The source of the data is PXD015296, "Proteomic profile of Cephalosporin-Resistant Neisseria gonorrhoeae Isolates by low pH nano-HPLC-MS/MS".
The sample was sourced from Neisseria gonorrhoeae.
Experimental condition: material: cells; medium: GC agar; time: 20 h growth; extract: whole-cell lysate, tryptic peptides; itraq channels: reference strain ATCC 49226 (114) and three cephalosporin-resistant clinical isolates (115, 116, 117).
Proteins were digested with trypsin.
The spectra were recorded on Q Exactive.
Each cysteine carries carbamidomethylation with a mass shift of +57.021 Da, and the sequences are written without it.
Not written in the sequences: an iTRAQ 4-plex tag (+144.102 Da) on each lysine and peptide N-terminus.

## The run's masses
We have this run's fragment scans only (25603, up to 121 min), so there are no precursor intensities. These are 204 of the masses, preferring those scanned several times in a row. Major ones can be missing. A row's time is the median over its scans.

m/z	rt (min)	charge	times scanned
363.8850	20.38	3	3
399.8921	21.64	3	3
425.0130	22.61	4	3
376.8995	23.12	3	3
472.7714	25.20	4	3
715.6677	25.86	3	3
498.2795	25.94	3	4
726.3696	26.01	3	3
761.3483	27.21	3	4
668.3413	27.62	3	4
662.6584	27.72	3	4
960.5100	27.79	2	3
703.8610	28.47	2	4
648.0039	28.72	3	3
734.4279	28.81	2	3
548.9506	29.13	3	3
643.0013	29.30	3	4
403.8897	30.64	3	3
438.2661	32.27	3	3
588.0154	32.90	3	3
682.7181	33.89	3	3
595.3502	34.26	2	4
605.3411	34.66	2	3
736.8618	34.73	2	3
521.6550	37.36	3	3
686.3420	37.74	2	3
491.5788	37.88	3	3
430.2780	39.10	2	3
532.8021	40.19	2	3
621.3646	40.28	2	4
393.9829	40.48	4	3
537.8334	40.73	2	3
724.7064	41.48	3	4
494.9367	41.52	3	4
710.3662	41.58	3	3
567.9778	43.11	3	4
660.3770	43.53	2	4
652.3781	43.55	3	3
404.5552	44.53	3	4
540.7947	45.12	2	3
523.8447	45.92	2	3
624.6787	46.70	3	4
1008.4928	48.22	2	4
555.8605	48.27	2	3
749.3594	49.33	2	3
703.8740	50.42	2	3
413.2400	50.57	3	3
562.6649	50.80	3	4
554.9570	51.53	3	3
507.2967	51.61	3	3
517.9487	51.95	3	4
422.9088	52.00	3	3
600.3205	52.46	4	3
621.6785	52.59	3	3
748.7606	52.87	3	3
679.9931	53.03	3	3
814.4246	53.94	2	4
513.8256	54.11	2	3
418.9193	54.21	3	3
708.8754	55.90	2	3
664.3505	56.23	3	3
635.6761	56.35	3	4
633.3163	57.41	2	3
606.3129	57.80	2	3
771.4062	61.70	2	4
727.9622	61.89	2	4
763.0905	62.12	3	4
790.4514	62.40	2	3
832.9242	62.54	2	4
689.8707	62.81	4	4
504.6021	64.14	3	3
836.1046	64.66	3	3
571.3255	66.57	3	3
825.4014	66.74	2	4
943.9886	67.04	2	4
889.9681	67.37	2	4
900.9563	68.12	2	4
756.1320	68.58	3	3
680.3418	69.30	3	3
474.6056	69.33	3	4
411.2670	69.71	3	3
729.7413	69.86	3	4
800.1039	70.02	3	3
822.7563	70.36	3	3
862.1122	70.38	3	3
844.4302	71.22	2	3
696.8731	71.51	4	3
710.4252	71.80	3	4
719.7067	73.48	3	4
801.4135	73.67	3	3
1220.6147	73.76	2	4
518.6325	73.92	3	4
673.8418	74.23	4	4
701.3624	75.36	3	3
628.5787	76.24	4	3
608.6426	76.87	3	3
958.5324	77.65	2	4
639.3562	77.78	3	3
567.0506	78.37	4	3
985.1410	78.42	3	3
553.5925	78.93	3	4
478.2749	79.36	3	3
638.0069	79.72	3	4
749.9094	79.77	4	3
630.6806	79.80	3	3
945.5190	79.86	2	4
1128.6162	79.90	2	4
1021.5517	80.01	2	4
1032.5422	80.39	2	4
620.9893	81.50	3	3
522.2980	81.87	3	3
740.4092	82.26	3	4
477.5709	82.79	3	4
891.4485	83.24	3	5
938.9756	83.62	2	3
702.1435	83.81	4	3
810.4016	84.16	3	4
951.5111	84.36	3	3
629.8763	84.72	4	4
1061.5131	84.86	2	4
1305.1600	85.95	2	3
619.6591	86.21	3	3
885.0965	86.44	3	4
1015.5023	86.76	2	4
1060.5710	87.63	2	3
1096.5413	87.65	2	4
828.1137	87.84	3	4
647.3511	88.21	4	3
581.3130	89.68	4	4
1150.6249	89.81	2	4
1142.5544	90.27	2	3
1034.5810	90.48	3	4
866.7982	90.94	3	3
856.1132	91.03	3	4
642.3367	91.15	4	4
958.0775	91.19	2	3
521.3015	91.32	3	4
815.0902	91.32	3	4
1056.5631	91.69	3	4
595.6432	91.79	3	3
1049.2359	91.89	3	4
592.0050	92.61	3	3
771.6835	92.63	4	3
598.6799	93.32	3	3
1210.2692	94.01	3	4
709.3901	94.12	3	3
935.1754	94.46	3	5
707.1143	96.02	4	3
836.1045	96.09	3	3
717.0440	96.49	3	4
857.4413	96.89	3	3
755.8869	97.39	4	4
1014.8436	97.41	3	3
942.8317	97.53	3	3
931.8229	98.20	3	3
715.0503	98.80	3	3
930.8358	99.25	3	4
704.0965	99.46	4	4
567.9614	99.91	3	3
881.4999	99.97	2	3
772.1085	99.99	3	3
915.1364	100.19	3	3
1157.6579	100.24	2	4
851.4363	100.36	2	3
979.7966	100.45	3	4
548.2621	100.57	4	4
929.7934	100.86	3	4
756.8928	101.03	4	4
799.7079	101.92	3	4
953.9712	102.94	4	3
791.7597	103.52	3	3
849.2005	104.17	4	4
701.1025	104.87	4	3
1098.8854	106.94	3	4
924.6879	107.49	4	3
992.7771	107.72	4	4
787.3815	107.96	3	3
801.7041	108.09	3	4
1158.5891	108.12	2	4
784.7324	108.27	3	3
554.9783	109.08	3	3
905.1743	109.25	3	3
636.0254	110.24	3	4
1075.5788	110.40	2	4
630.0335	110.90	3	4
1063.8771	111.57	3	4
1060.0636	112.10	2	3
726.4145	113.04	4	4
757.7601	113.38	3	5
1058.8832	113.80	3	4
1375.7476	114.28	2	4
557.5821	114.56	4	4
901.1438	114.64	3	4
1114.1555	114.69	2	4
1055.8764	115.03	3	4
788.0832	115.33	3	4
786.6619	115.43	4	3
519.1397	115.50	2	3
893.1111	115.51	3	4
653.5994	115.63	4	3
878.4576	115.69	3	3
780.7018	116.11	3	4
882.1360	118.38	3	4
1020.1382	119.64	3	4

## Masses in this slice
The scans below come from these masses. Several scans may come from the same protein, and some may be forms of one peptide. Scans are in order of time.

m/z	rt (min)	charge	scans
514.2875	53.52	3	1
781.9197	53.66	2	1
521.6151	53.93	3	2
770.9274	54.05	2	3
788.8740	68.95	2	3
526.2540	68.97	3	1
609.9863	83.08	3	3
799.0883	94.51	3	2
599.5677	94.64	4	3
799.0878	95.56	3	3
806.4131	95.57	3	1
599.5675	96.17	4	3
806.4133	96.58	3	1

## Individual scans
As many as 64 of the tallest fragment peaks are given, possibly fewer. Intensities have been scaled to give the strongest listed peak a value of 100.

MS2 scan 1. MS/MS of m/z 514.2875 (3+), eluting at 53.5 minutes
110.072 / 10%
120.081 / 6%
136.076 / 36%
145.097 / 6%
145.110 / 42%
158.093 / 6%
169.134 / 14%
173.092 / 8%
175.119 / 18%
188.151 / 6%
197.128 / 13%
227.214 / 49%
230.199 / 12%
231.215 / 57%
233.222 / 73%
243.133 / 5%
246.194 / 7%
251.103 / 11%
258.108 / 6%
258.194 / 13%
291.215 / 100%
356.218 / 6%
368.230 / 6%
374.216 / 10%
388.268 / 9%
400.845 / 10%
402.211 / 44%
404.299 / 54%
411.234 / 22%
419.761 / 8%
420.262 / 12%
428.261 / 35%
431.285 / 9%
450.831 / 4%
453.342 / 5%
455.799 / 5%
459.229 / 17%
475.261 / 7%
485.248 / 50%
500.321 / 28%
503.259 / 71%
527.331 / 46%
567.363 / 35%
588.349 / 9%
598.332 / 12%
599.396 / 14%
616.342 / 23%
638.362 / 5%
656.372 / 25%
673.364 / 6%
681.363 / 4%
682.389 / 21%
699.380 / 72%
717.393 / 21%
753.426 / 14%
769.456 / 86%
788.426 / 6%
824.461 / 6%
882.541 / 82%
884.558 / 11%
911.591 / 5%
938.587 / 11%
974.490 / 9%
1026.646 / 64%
Explained peaks:
imm Y 136.076
tag ion 145.110
a1 188.151
internal AAD 258.108
y1 291.215
a3 374.216
b3 402.211
y2 404.299
a4 475.261
b4-H2O 485.248
b4 503.259
y3 567.363
a5 588.349
b5-H2O 598.332
b5 616.342
y4 682.389
b6-H2O 699.380
b6 717.393
y5 753.426
b7 788.426
y6 824.461
b9 974.490
Interpretation: AGETITAADYIK (near certain)
Protein: ATP synthase subunit a (atpB, A0A1D3EGU4)
Probable second peptide in the scan: ILEVPVGR [z=2] - y1 175.119, y4 428.261, b3 500.321, y5 527.331, y6 656.372, y7 769.456

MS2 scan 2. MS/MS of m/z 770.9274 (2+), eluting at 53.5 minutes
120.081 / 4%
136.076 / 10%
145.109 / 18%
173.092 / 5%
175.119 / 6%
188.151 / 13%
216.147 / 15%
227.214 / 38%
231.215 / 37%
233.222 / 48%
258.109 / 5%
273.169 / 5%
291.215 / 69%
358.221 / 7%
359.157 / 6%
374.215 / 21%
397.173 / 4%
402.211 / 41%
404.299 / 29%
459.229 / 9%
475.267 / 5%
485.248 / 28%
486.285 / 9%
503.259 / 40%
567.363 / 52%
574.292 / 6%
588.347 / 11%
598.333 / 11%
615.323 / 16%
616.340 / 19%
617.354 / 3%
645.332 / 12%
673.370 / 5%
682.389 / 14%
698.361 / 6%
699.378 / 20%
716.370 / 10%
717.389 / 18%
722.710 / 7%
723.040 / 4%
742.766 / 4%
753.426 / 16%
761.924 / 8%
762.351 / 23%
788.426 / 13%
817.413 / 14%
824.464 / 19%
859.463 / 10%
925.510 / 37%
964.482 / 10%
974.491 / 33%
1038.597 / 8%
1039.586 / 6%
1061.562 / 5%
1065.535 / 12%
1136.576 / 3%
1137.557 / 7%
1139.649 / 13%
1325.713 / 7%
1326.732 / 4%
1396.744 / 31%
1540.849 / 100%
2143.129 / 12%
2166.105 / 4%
The same neutral mass as scan 1, at another charge and at about the same time. The peaks in common include that scan's b7, b9, y1, y2, y3, y4, y5 and y6.
Explained peaks:
imm Y 136.076
tag ion 145.109
internal TA 173.092
a1 188.151
b1 216.147
internal AAD 258.109
b2 273.169
y1 291.215
internal TAAD 359.157
a3 374.215
b3 402.211
y2 404.299
a4 475.267
b4-H2O 485.248
b4 503.259
y3 567.363
a5 588.347
b5-H2O 598.333
b5 616.340
y4 682.389
b6-H2O 699.378
b6 717.389
y5 753.426
parent-H2O^2+ 761.924
b7 788.426
y6 824.464
b8 859.463
y7 925.510
b9 974.491
y8 1038.597
b10 1137.557
y9 1139.649
y11 1325.713
parent 1540.849
Interpretation: AGETITAADYIK (near certain)
Protein: ATP synthase subunit a (atpB, A0A1D3EGU4)
Probable second peptide in the scan: AAAQEM(+15.99)PSETATFTAAAEQAR [z=3] - y1 175.119, b3 358.221, y5 574.292, b5 615.323, y6 645.332, y7 716.370, y8 817.413, y9 964.482, y10 1065.535, y11 1136.576

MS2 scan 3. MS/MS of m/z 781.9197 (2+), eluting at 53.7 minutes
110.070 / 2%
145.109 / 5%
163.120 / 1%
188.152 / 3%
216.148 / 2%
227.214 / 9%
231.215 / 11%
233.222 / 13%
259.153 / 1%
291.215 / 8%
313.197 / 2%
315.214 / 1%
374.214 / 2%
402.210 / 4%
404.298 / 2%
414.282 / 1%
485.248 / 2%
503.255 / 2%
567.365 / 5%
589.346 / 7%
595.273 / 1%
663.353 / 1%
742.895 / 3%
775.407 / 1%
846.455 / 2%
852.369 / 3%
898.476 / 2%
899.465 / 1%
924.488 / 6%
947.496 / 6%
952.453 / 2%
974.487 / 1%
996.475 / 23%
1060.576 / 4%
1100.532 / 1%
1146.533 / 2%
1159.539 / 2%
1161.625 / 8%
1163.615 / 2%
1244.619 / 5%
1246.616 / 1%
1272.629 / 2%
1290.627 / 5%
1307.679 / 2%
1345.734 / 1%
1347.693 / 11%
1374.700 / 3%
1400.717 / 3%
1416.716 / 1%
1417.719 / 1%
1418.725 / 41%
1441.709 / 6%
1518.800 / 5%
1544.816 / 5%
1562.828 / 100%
Relative to scan 1, the neutral mass is about 21.98 Da heavier. Shared peaks include scan 1's b3, b4, y1, y2 and y3. Moved by the same mass: that scan's b9 to 996.475, y5 to 775.407, y6 to 846.455.
Explained peaks:
tag ion 145.109
a1 188.152
b1 216.148
y1 291.215
a3 374.214
b3 402.210
y2 404.298
b4-H2O 485.248
b4 503.255
y3 567.365
y5 775.407
y6 846.455
y7 947.496
b9 996.475
y8 1060.576
b10 1159.539
y9 1161.625
b11 1272.629
y11 1347.693
parent 1562.828
Interpretation: AGETITAADYIK + a sodium ion in place of a proton (+21.982 Da) (site open) (very likely)
Protein: ATP synthase subunit a (atpB, A0A1D3EGU4)

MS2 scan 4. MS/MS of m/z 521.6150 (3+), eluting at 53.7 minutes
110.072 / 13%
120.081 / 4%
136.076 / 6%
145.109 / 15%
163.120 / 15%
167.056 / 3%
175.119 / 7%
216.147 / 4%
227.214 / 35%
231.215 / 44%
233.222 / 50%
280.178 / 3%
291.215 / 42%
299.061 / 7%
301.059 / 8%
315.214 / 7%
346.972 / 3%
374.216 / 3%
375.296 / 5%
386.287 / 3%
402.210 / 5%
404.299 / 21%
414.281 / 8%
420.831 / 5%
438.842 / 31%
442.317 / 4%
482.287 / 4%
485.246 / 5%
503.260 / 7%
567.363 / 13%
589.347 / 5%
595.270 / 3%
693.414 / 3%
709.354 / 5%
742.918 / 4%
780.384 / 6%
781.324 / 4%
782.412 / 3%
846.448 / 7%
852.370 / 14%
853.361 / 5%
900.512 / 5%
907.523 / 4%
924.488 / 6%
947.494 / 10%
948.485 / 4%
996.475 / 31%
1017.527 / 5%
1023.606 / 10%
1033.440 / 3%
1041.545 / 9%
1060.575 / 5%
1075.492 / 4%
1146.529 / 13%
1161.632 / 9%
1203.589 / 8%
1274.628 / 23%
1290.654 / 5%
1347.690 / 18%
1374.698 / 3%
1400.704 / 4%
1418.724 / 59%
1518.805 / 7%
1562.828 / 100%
The same neutral mass as scan 3, in a different charge state and at about the same time. Recurring here: that scan's y1, y2, y3, y6, y7, y8, y9 and y11.
Explained peaks:
imm Y 136.076
tag ion 145.109
b1 216.147
y1 291.215
a3 374.216
y2-H2O 386.287
b3 402.210
y2 404.299
b4-H2O 485.246
b4 503.260
y3 567.363
y6 846.448
y7 947.494
b9 996.475
y8 1060.575
y9 1161.632
y10 1290.654
y11 1347.690
parent 1562.828
Interpretation: AGETITAADYIK and a sodium ion in place of a proton (+21.982 Da), position not fixed by the fragments (very likely)
Protein: ATP synthase subunit a (atpB, A0A1D3EGU4)

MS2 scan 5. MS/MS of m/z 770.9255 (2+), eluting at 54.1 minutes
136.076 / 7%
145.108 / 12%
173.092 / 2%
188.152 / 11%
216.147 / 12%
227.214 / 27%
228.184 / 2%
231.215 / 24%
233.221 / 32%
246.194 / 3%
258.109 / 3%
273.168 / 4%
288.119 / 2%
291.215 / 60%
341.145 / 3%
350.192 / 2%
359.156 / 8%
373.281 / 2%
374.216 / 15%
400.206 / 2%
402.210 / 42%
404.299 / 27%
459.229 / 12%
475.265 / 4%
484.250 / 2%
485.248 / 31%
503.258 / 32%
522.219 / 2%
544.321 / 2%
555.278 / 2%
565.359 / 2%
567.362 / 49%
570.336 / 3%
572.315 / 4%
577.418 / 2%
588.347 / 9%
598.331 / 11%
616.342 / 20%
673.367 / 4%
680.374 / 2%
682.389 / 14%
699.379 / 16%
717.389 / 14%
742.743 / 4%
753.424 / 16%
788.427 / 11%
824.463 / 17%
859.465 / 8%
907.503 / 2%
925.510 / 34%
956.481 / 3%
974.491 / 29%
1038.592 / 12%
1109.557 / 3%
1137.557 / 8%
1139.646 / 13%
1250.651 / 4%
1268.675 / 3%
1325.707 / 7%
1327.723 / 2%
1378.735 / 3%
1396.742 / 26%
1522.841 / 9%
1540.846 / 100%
Same precursor as scan 2. Recurring here: scan 2's y3, y4, y5, y6, y7, y8, y9 and y11.
Explained peaks:
imm Y 136.076
tag ion 145.108
internal TA 173.092
a1 188.152
b1 216.147
internal AAD 258.109
b2 273.168
internal GET 288.119
y1 291.215
internal TAAD 359.156
a3 374.216
b3 402.210
y2 404.299
a4 475.265
b4-H2O 485.248
b4 503.258
y3 567.362
a5 588.347
b5-H2O 598.331
b5 616.342
y4 682.389
b6-H2O 699.379
b6 717.389
y5 753.424
b7 788.427
y6 824.463
b8 859.465
y7-H2O 907.503
y7 925.510
b9-H2O 956.481
b9 974.491
y8 1038.592
a10 1109.557
b10 1137.557
y9 1139.646
y10 1268.675
y11 1325.707
parent 1540.846
Interpretation: AGETITAADYIK (near certain)
Protein: ATP synthase subunit a (atpB, A0A1D3EGU4)

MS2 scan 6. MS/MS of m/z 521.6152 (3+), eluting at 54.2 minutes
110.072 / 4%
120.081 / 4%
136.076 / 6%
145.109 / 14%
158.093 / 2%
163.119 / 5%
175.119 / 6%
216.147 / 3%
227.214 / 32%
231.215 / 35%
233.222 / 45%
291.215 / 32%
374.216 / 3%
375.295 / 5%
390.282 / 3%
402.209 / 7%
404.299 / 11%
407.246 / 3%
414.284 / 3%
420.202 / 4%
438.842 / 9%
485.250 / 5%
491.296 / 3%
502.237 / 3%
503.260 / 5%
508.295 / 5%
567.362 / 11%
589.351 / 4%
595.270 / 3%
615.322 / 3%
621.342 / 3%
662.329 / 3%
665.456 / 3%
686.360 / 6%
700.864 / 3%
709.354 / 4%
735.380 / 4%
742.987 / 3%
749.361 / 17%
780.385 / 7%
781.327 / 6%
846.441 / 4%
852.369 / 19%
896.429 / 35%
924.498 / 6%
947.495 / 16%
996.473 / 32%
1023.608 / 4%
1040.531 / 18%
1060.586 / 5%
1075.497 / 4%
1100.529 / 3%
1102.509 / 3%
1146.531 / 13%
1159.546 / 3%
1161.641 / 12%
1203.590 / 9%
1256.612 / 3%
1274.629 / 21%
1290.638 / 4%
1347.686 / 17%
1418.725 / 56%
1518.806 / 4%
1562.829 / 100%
The same precursor as scan 4. The peaks in common include scan 4's y1, y2, y3, y6, y7, y8, y9 and y11.
Explained peaks:
imm Y 136.076
tag ion 145.109
b1 216.147
y1 291.215
a3 374.216
b3 402.209
y2 404.299
b4-H2O 485.250
b4 503.260
y3 567.362
y4-H2O 686.360
y6 846.441
y7 947.495
b9 996.473
y8 1060.586
b10 1159.546
y9 1161.641
y11 1347.686
parent 1562.829
Interpretation: AGETITAADYIK + a sodium ion in place of a proton (+21.982 Da) (site open) (very likely)
Protein: ATP synthase subunit a (atpB, A0A1D3EGU4)

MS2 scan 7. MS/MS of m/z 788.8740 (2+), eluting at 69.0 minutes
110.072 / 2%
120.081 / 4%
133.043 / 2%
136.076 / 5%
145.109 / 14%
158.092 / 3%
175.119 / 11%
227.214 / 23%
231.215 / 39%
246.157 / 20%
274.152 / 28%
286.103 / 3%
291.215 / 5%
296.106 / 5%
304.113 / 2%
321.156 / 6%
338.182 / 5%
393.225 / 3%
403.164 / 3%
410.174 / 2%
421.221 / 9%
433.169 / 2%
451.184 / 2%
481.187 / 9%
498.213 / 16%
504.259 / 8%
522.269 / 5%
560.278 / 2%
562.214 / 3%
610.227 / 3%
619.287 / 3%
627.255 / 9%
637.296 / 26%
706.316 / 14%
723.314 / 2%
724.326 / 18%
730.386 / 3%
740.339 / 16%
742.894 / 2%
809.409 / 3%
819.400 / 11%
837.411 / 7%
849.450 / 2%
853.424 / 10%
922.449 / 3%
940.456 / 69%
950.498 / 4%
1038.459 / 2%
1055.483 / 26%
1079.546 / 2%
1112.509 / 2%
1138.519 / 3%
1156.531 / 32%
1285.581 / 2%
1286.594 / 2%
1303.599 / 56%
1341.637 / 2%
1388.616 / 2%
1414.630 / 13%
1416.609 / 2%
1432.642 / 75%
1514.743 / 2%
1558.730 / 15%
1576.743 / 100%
Explained peaks:
imm F 120.081
imm C(cam) 133.043
imm Y 136.076
tag ion 145.109
y1-NH3 158.092
y1 175.119
a1 246.157
b1 274.152
internal TDS-H2O 286.103
internal TDS 304.113
y2-NH3 321.156
y2 338.182
a2 393.225
internal IEC 403.164
b2 421.221
internal FTDS 451.184
y3-NH3 481.187
y3 498.213
b3-H2O 504.259
b3 522.269
y4-NH3 610.227
b4-H2O 619.287
y4 627.255
b4 637.296
b5-H2O 706.316
y5-NH3 723.314
b5 724.326
y5 740.339
b6-H2O 819.400
b6 837.411
y6 853.424
y7-H2O 922.449
y7 940.456
b7 950.498
y8-NH3 1038.459
y8 1055.483
b8 1079.546
y9-H2O 1138.519
y9 1156.531
y10-H2O 1285.581
y10-H2O isotope 1286.594
y10 1303.599
parent 1576.743
Interpretation: EFTDSIIECYR (near certain)
Protein: tRNA-2-methylthio-N(6)-dimethylallyladenosine synthase (miaB, Q5FAI1)

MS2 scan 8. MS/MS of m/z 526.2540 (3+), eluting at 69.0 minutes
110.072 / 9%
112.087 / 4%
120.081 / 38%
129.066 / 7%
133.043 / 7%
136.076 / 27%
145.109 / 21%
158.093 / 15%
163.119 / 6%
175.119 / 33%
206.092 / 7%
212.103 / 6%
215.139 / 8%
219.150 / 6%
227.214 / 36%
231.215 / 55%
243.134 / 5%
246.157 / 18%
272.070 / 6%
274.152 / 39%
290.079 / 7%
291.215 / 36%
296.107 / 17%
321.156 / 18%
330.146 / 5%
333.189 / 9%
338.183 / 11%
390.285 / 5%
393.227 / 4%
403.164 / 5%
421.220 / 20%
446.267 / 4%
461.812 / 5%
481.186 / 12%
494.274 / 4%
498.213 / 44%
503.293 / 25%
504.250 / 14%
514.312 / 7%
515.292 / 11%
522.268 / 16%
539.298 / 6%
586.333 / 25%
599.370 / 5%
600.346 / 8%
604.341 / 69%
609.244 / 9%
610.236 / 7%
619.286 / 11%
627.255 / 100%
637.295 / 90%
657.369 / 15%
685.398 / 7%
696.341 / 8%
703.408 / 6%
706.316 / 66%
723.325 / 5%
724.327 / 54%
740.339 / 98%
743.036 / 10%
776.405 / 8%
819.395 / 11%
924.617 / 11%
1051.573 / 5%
Same neutral mass as scan 7, in a different charge state and at about the same time. Shared peaks include scan 7's b3, b4, b5, y1, y2, y3, y4 and y5.
Explained peaks:
imm R-NH3 112.087
imm F 120.081
imm C(cam) 133.043
imm Y 136.076
tag ion 145.109
y1-NH3 158.093
y1 175.119
internal IE-CO 215.139
internal IE 243.134
a1 246.157
internal EC-H2O 272.070
b1 274.152
internal EC 290.079
y2-NH3 321.156
y2 338.183
a2 393.227
internal IEC 403.164
b2 421.220
y3-NH3 481.186
a3 494.274
y3 498.213
b3 522.268
y4-H2O 609.244
b4-H2O 619.286
y4 627.255
b4 637.295
b5-H2O 706.316
b5 724.327
y5 740.339
b6-H2O 819.395
Interpretation: EFTDSIIECYR (near certain)
Protein: tRNA-2-methylthio-N(6)-dimethylallyladenosine synthase (miaB, Q5FAI1)

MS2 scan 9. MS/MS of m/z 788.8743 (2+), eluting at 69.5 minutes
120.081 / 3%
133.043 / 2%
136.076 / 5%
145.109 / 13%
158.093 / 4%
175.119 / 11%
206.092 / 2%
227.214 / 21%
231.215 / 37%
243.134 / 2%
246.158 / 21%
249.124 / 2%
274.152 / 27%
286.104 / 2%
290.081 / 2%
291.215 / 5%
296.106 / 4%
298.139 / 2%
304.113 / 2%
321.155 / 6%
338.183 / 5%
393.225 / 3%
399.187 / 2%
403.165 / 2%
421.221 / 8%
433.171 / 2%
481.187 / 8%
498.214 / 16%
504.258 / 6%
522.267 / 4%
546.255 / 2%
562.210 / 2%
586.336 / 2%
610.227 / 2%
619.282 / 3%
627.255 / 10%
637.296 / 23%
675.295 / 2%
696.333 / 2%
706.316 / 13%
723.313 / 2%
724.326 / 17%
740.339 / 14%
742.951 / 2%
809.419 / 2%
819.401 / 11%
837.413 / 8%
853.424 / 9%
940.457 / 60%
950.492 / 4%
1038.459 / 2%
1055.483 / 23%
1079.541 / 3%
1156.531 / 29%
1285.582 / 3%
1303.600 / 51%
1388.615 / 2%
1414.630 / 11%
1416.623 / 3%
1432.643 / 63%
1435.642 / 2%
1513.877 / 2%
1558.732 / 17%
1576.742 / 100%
Same precursor as scan 7. Recurring here: scan 7's y3, y4, y5, y6, y7, y8, y9 and y10.
Explained peaks:
imm F 120.081
imm C(cam) 133.043
imm Y 136.076
tag ion 145.109
y1-NH3 158.093
y1 175.119
internal IE 243.134
a1 246.158
internal FT 249.124
b1 274.152
internal TDS-H2O 286.104
internal EC 290.081
internal TDS 304.113
y2-NH3 321.155
y2 338.183
a2 393.225
internal IEC 403.165
b2 421.221
y3-NH3 481.187
y3 498.214
b3-H2O 504.258
b3 522.267
y4-NH3 610.227
b4-H2O 619.282
y4 627.255
b4 637.296
a5 696.333
b5-H2O 706.316
y5-NH3 723.313
b5 724.326
y5 740.339
a6 809.419
b6-H2O 819.401
b6 837.413
y6 853.424
y7 940.457
b7 950.492
y8-NH3 1038.459
y8 1055.483
b8 1079.541
y9 1156.531
y10-H2O 1285.582
y10 1303.600
parent 1576.742
Interpretation: EFTDSIIECYR (near certain)
Protein: tRNA-2-methylthio-N(6)-dimethylallyladenosine synthase (miaB, Q5FAI1)

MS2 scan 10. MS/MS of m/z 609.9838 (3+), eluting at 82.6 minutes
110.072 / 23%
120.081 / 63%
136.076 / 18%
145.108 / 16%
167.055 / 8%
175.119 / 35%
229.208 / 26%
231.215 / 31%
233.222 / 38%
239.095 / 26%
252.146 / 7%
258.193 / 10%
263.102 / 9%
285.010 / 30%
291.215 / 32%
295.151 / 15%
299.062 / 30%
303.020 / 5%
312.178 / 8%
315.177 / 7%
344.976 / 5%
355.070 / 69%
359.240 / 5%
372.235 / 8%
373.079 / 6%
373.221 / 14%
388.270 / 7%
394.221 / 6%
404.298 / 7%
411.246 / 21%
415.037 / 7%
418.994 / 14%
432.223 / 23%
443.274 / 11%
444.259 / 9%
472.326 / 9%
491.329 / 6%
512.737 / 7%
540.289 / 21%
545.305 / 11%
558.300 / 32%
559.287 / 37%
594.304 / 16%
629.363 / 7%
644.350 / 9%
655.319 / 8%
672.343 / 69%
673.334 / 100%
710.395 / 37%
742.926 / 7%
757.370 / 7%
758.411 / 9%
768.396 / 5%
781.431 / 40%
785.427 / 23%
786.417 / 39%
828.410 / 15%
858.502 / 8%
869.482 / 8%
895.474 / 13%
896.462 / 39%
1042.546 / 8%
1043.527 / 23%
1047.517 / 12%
Explained peaks:
imm H 110.072
imm F 120.081
tag ion 145.108
y1 175.119
b1 258.193
internal FN(+0.98) 263.102
y2-NH3 295.151
y2 312.178
b2 372.235
y3-NH3 394.221
y3 411.246
b3 443.274
y4 540.289
b4 558.300
y5-NH3 594.304
a5 644.350
b5-NH3 655.319
b5 672.343
y6 710.395
b6-NH3 768.396
y7 781.431
b6 785.427
y8 896.462
y9 1043.527
b8 1047.517
Interpretation: LNADNIFN(+0.98)AVAEVHR (very likely)
Protein: Amidophosphoribosyltransferase (purF, A0AB74EA31)

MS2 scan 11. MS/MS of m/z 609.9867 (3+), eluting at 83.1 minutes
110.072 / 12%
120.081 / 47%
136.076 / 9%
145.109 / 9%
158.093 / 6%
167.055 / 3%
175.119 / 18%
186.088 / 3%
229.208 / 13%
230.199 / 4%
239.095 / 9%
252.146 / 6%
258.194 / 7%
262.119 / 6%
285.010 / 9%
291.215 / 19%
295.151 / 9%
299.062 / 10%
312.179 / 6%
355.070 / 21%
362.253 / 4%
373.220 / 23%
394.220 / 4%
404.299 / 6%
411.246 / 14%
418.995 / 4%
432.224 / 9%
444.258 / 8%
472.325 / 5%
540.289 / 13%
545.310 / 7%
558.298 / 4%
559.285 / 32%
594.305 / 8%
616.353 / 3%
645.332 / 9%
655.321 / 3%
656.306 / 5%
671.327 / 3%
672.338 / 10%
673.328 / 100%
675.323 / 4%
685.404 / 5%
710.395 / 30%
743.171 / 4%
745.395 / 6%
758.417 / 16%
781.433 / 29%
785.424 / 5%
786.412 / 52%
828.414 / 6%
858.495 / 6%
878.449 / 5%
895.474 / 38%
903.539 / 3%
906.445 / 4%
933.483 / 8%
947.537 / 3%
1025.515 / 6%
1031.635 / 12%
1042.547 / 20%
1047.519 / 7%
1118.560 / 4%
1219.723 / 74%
The same precursor as scan 10. A modification may sit on another residue here, which would move the fragments between the two sites. The peaks in common include that scan's b1, b8, y1, y2, y3, y4, y6 and y7.
Explained peaks:
imm H 110.072
imm F 120.081
tag ion 145.109
y1-NH3 158.093
y1 175.119
internal NA 186.088
a1 230.199
b1 258.194
internal FN 262.119
y2-NH3 295.151
y2 312.179
b2 373.220
y3-NH3 394.220
y3 411.246
internal FNAV 432.224
b3 444.258
y4 540.289
b4 559.285
y5-NH3 594.305
a5 645.332
b5-H2O 655.321
b5-NH3 656.306
b5 673.328
y6 710.395
a6 758.417
y7 781.433
b6 786.412
y8-NH3 878.449
y8 895.474
b7 933.483
y9-NH3 1025.515
y9 1042.547
b8 1047.519
b9 1118.560
Interpretation: LN(+0.98)ADNIFNAVAEVHR (near certain)
Protein: Amidophosphoribosyltransferase (purF, A0AB74EA31)

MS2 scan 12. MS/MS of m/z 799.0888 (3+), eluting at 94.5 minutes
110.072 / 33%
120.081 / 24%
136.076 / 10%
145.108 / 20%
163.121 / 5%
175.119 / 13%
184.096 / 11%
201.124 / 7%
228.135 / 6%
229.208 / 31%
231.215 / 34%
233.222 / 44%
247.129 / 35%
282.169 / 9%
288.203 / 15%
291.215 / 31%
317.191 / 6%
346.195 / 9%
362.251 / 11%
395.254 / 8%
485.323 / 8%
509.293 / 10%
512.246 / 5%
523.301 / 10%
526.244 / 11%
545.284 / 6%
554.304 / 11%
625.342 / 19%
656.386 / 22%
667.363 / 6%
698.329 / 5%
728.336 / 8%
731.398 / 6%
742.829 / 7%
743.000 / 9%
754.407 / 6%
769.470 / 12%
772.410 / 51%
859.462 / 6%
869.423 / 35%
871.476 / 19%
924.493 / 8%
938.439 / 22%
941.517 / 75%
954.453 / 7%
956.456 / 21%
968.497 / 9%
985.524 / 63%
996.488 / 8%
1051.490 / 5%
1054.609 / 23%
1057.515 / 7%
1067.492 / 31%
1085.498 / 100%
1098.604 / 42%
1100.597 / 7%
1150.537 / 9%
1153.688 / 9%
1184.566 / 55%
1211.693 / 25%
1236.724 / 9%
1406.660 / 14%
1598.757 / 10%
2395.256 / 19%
Explained peaks:
imm H 110.072
imm F 120.081
tag ion 145.108
y1 175.119
internal IN 228.135
b1 282.169
y2 288.203
b2 395.254
b3 509.293
y4 554.304
y5 625.342
b5 667.363
y6 772.410
b7 869.423
y7 871.476
b8-H2O 938.439
b8 956.456
y8-NH3 968.497
y8 985.524
b9-H2O 1067.492
b9 1085.498
y9 1098.604
b10 1184.566
y10 1211.693
parent 2395.256
Interpretation: HINTGSDSEVLLNVFAHELR (near certain)
Protein: Amidophosphoribosyltransferase (purF, A0AB74EA31)

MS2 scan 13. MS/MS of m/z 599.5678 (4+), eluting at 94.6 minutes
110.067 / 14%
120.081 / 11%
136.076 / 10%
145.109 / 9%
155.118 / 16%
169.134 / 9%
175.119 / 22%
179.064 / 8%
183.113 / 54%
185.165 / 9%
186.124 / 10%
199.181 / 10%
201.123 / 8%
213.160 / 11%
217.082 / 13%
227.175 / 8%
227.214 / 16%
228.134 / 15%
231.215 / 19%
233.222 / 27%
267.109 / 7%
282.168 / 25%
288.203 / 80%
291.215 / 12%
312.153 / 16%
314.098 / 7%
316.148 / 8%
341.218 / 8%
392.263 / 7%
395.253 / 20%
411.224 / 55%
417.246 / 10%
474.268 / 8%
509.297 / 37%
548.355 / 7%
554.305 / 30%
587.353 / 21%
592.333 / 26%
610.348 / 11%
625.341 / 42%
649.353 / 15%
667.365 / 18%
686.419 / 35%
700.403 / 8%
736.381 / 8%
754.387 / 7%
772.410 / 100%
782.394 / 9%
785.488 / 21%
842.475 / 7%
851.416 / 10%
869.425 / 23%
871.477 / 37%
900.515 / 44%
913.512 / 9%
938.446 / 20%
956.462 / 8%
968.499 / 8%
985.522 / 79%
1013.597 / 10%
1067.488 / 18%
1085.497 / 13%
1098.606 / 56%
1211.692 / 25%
The same neutral mass as scan 12, at another charge and at about the same time. The peaks in common include that scan's y2, y4, y5, y6, y7, y8, y9 and y10.
Explained peaks:
imm F 120.081
tag ion 145.109
y1 175.119
internal VL-CO 185.165
internal LL-CO 199.181
internal VL 213.160
internal SE 217.082
internal LL 227.175
internal IN 228.134
internal HE 267.109
b1 282.168
y2 288.203
internal SEV 316.148
internal LLN 341.218
b2 395.253
y3 417.246
internal LNVF 474.268
b3 509.297
y4 554.305
b4-H2O 592.333
b4 610.348
y5 625.341
b5-H2O 649.353
b5 667.365
b6-H2O 736.381
y6 772.410
b7-H2O 851.416
b7 869.425
y7 871.477
b8-H2O 938.446
b8 956.462
y8-NH3 968.499
y8 985.522
b9-H2O 1067.488
b9 1085.497
y9 1098.606
y10 1211.692
Interpretation: HINTGSDSEVLLNVFAHELR (near certain)
Protein: Amidophosphoribosyltransferase (purF, A0AB74EA31)

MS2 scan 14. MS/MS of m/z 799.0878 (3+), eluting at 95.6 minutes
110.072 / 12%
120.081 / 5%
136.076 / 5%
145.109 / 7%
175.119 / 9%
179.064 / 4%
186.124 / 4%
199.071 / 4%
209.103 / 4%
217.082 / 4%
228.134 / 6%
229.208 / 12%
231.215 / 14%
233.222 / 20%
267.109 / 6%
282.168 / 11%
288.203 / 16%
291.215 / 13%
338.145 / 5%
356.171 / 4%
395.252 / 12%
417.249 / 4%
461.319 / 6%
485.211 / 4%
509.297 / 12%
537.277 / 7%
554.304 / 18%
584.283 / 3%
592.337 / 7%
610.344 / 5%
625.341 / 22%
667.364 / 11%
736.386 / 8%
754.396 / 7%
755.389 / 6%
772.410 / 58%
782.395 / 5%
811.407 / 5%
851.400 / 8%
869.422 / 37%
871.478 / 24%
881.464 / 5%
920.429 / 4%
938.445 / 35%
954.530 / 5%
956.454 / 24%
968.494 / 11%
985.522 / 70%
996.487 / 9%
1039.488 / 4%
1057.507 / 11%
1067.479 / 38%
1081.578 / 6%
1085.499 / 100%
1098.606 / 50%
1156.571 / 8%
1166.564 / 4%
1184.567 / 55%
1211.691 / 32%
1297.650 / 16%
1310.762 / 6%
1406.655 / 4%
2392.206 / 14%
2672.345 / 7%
The same neutral mass as scan 13, in a different charge state. Shared peaks include that scan's y3, y4, y5, y6, y7, y8, y9 and y10.
Explained peaks:
imm H 110.072
imm F 120.081
tag ion 145.109
y1 175.119
internal SE-H2O 199.071
internal AH 209.103
internal SE 217.082
internal IN 228.134
internal HE 267.109
b1 282.168
y2 288.203
internal AHE 338.145
internal FAH 356.171
b2 395.252
y3 417.249
internal FAHE 485.211
b3 509.297
y4-NH3 537.277
y4 554.304
b4-H2O 592.337
b4 610.344
y5 625.341
b5 667.364
b6-H2O 736.386
b6 754.396
y6-NH3 755.389
y6 772.410
b7 869.422
y7 871.478
b8-H2O 938.445
b8 956.454
y8-NH3 968.494
y8 985.522
a9 1057.507
b9-H2O 1067.479
y9-NH3 1081.578
b9 1085.499
y9 1098.606
a10 1156.571
b10-H2O 1166.564
b10 1184.567
y10 1211.691
b11 1297.650
y11 1310.762
Interpretation: HINTGSDSEVLLNVFAHELR (near certain)
Protein: Amidophosphoribosyltransferase (purF, A0AB74EA31)

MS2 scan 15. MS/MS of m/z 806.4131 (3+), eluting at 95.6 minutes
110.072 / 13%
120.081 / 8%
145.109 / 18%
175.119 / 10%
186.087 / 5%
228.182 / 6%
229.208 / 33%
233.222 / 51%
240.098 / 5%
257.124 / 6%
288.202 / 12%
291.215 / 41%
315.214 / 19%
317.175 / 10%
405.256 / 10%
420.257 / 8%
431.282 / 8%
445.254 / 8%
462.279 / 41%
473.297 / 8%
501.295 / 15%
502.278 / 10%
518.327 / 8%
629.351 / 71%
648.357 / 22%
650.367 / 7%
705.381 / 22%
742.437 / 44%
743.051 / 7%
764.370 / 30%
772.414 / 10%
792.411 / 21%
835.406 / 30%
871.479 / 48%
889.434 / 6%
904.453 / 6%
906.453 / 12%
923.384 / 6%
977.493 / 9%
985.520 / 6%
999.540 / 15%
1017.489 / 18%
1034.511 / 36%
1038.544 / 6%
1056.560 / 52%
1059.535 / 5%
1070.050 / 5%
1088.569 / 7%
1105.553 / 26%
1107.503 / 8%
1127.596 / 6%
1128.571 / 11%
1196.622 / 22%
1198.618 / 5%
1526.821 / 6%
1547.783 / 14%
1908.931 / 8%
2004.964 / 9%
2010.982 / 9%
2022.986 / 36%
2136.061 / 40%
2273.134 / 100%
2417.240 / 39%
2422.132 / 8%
Against scan 12, this peptide measures about 21.97 Da heavier. Recurring here: that scan's y1, y2, y6, y7 and y8.
Explained peaks:
imm H 110.072
imm F 120.081
tag ion 145.109
y1 175.119
y2 288.202
y6 772.414
y7 871.479
y16^2+ 904.453
y8 985.520
y19-H2O^2+ 1059.535
y13 1526.821
y17 1908.931
y18-H2O 2004.964
y18 2022.986
y19 2136.061
parent 2417.240
Interpretation: HINTGSDSEVLLNVFAHELR, carrying a sodium ion in place of a proton (+21.982 Da) at an undetermined site (very likely)
Protein: Amidophosphoribosyltransferase (purF, A0AB74EA31)

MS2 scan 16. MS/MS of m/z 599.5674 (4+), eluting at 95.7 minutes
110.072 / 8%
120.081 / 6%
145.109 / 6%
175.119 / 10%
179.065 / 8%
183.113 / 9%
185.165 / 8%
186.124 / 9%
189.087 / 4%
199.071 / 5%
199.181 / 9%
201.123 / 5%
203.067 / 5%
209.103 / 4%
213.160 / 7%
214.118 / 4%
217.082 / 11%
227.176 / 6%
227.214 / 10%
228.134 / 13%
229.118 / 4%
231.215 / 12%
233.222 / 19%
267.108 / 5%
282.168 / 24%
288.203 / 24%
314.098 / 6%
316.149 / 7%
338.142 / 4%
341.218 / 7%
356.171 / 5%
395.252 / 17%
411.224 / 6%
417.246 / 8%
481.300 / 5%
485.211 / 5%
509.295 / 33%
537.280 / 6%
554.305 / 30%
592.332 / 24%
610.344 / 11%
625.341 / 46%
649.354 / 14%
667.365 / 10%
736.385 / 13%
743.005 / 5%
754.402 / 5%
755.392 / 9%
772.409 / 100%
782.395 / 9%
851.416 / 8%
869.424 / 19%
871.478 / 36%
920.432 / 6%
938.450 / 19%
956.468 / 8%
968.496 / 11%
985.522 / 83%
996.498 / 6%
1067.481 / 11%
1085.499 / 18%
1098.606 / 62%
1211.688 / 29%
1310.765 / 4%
The same neutral mass as scan 14, in a different charge state and at about the same time. Shared peaks include scan 14's y4, y5, y6, y7, y8, y9, y10 and y11.
Explained peaks:
imm H 110.072
imm F 120.081
tag ion 145.109
y1 175.119
internal VL-CO 185.165
internal NV-CO 186.124
internal SE-CO 189.087
internal SE-H2O 199.071
internal LL-CO 199.181
internal EV-CO 201.123
internal SD 203.067
internal AH 209.103
internal VL 213.160
internal NV 214.118
internal SE 217.082
internal LL 227.176
internal IN 228.134
internal EV 229.118
internal HE 267.108
b1 282.168
y2 288.203
internal SEV 316.149
internal LLN 341.218
internal FAH 356.171
b2 395.252
y3 417.246
a3 481.300
internal FAHE 485.211
b3 509.295
y4-NH3 537.280
y4 554.305
b4-H2O 592.332
b4 610.344
y5 625.341
b5-H2O 649.354
b5 667.365
b6-H2O 736.385
b6 754.402
y6 772.409
b7-H2O 851.416
b7 869.424
y7 871.478
b8-H2O 938.450
y8-NH3 968.496
y8 985.522
b9-H2O 1067.481
b9 1085.499
y9 1098.606
y10 1211.688
y11 1310.765
Interpretation: HINTGSDSEVLLNVFAHELR (near certain)
Protein: Amidophosphoribosyltransferase (purF, A0AB74EA31)

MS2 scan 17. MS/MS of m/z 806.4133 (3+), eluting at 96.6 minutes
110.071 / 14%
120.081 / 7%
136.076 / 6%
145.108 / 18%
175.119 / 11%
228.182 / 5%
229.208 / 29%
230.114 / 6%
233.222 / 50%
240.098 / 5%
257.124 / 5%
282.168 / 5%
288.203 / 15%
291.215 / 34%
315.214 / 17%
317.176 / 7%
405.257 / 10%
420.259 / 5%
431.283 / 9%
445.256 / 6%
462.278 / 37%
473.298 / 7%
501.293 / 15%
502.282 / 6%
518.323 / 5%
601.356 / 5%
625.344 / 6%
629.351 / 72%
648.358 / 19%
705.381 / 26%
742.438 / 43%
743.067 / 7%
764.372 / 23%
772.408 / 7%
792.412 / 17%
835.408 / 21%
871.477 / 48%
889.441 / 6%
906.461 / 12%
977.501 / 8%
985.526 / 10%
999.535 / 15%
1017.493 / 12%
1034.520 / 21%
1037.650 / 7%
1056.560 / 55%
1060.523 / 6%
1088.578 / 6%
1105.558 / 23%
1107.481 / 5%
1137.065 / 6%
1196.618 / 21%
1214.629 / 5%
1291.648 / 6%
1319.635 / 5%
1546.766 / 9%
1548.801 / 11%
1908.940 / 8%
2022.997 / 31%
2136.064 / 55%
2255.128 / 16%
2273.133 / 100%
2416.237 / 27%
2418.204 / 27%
Same precursor as scan 15. A modification may sit on another residue here, which would move the fragments between the two sites. Recurring here: scan 15's y1, y2, y6, y7, y8, y17, y18 and y19.
Explained peaks:
imm H 110.071
imm F 120.081
tag ion 145.108
y1 175.119
b1 282.168
y2 288.203
y5 625.344
y6 772.408
y7 871.477
y8 985.526
b9 1107.481
b11 1319.635
b13 1546.766
y13 1548.801
y17 1908.940
y18 2022.997
y19 2136.064
Interpretation: HINTGSDSEVLLNVFAHELR + a sodium ion in place of a proton (+21.982 Da) (site open) (very likely)
Protein: Amidophosphoribosyltransferase (purF, A0AB74EA31)

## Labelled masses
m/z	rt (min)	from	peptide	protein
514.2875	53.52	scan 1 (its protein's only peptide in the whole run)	AGETITAADYIK	atpB (rests on one peptide)
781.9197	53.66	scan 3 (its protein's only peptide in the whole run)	AGETITAADYIK plus a sodium ion in place of a proton (+21.982 Da), site not determined	atpB (rests on one peptide)
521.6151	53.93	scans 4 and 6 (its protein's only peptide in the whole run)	AGETITAADYIK with a sodium ion in place of a proton (+21.982 Da) (unlocalised)	atpB (rests on one peptide)
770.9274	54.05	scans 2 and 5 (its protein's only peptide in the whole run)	AGETITAADYIK	atpB (rests on one peptide)
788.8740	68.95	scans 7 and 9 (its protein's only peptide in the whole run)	EFTDSIIECYR	miaB (rests on one peptide)
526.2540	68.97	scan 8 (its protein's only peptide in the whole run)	EFTDSIIECYR	miaB (rests on one peptide)
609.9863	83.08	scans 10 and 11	LN(+0.98)ADNIFNAVAEVHR	purF
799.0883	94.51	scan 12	HINTGSDSEVLLNVFAHELR	purF
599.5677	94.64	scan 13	HINTGSDSEVLLNVFAHELR	purF
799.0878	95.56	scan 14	HINTGSDSEVLLNVFAHELR	purF
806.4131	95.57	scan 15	HINTGSDSEVLLNVFAHELR + a sodium ion in place of a proton (+21.982 Da) (site open)	purF
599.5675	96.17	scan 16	HINTGSDSEVLLNVFAHELR	purF
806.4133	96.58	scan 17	HINTGSDSEVLLNVFAHELR, carrying a sodium ion in place of a proton (+21.982 Da) at an undetermined site	purF

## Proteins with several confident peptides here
- Scans 10, 11, 12, 13, 14, 15, 16 and 17: 2 peptides of Amidophosphoribosyltransferase (purF, A0AB74EA31). These scans cover residues 122-141 and 153-167 of its 514 residues.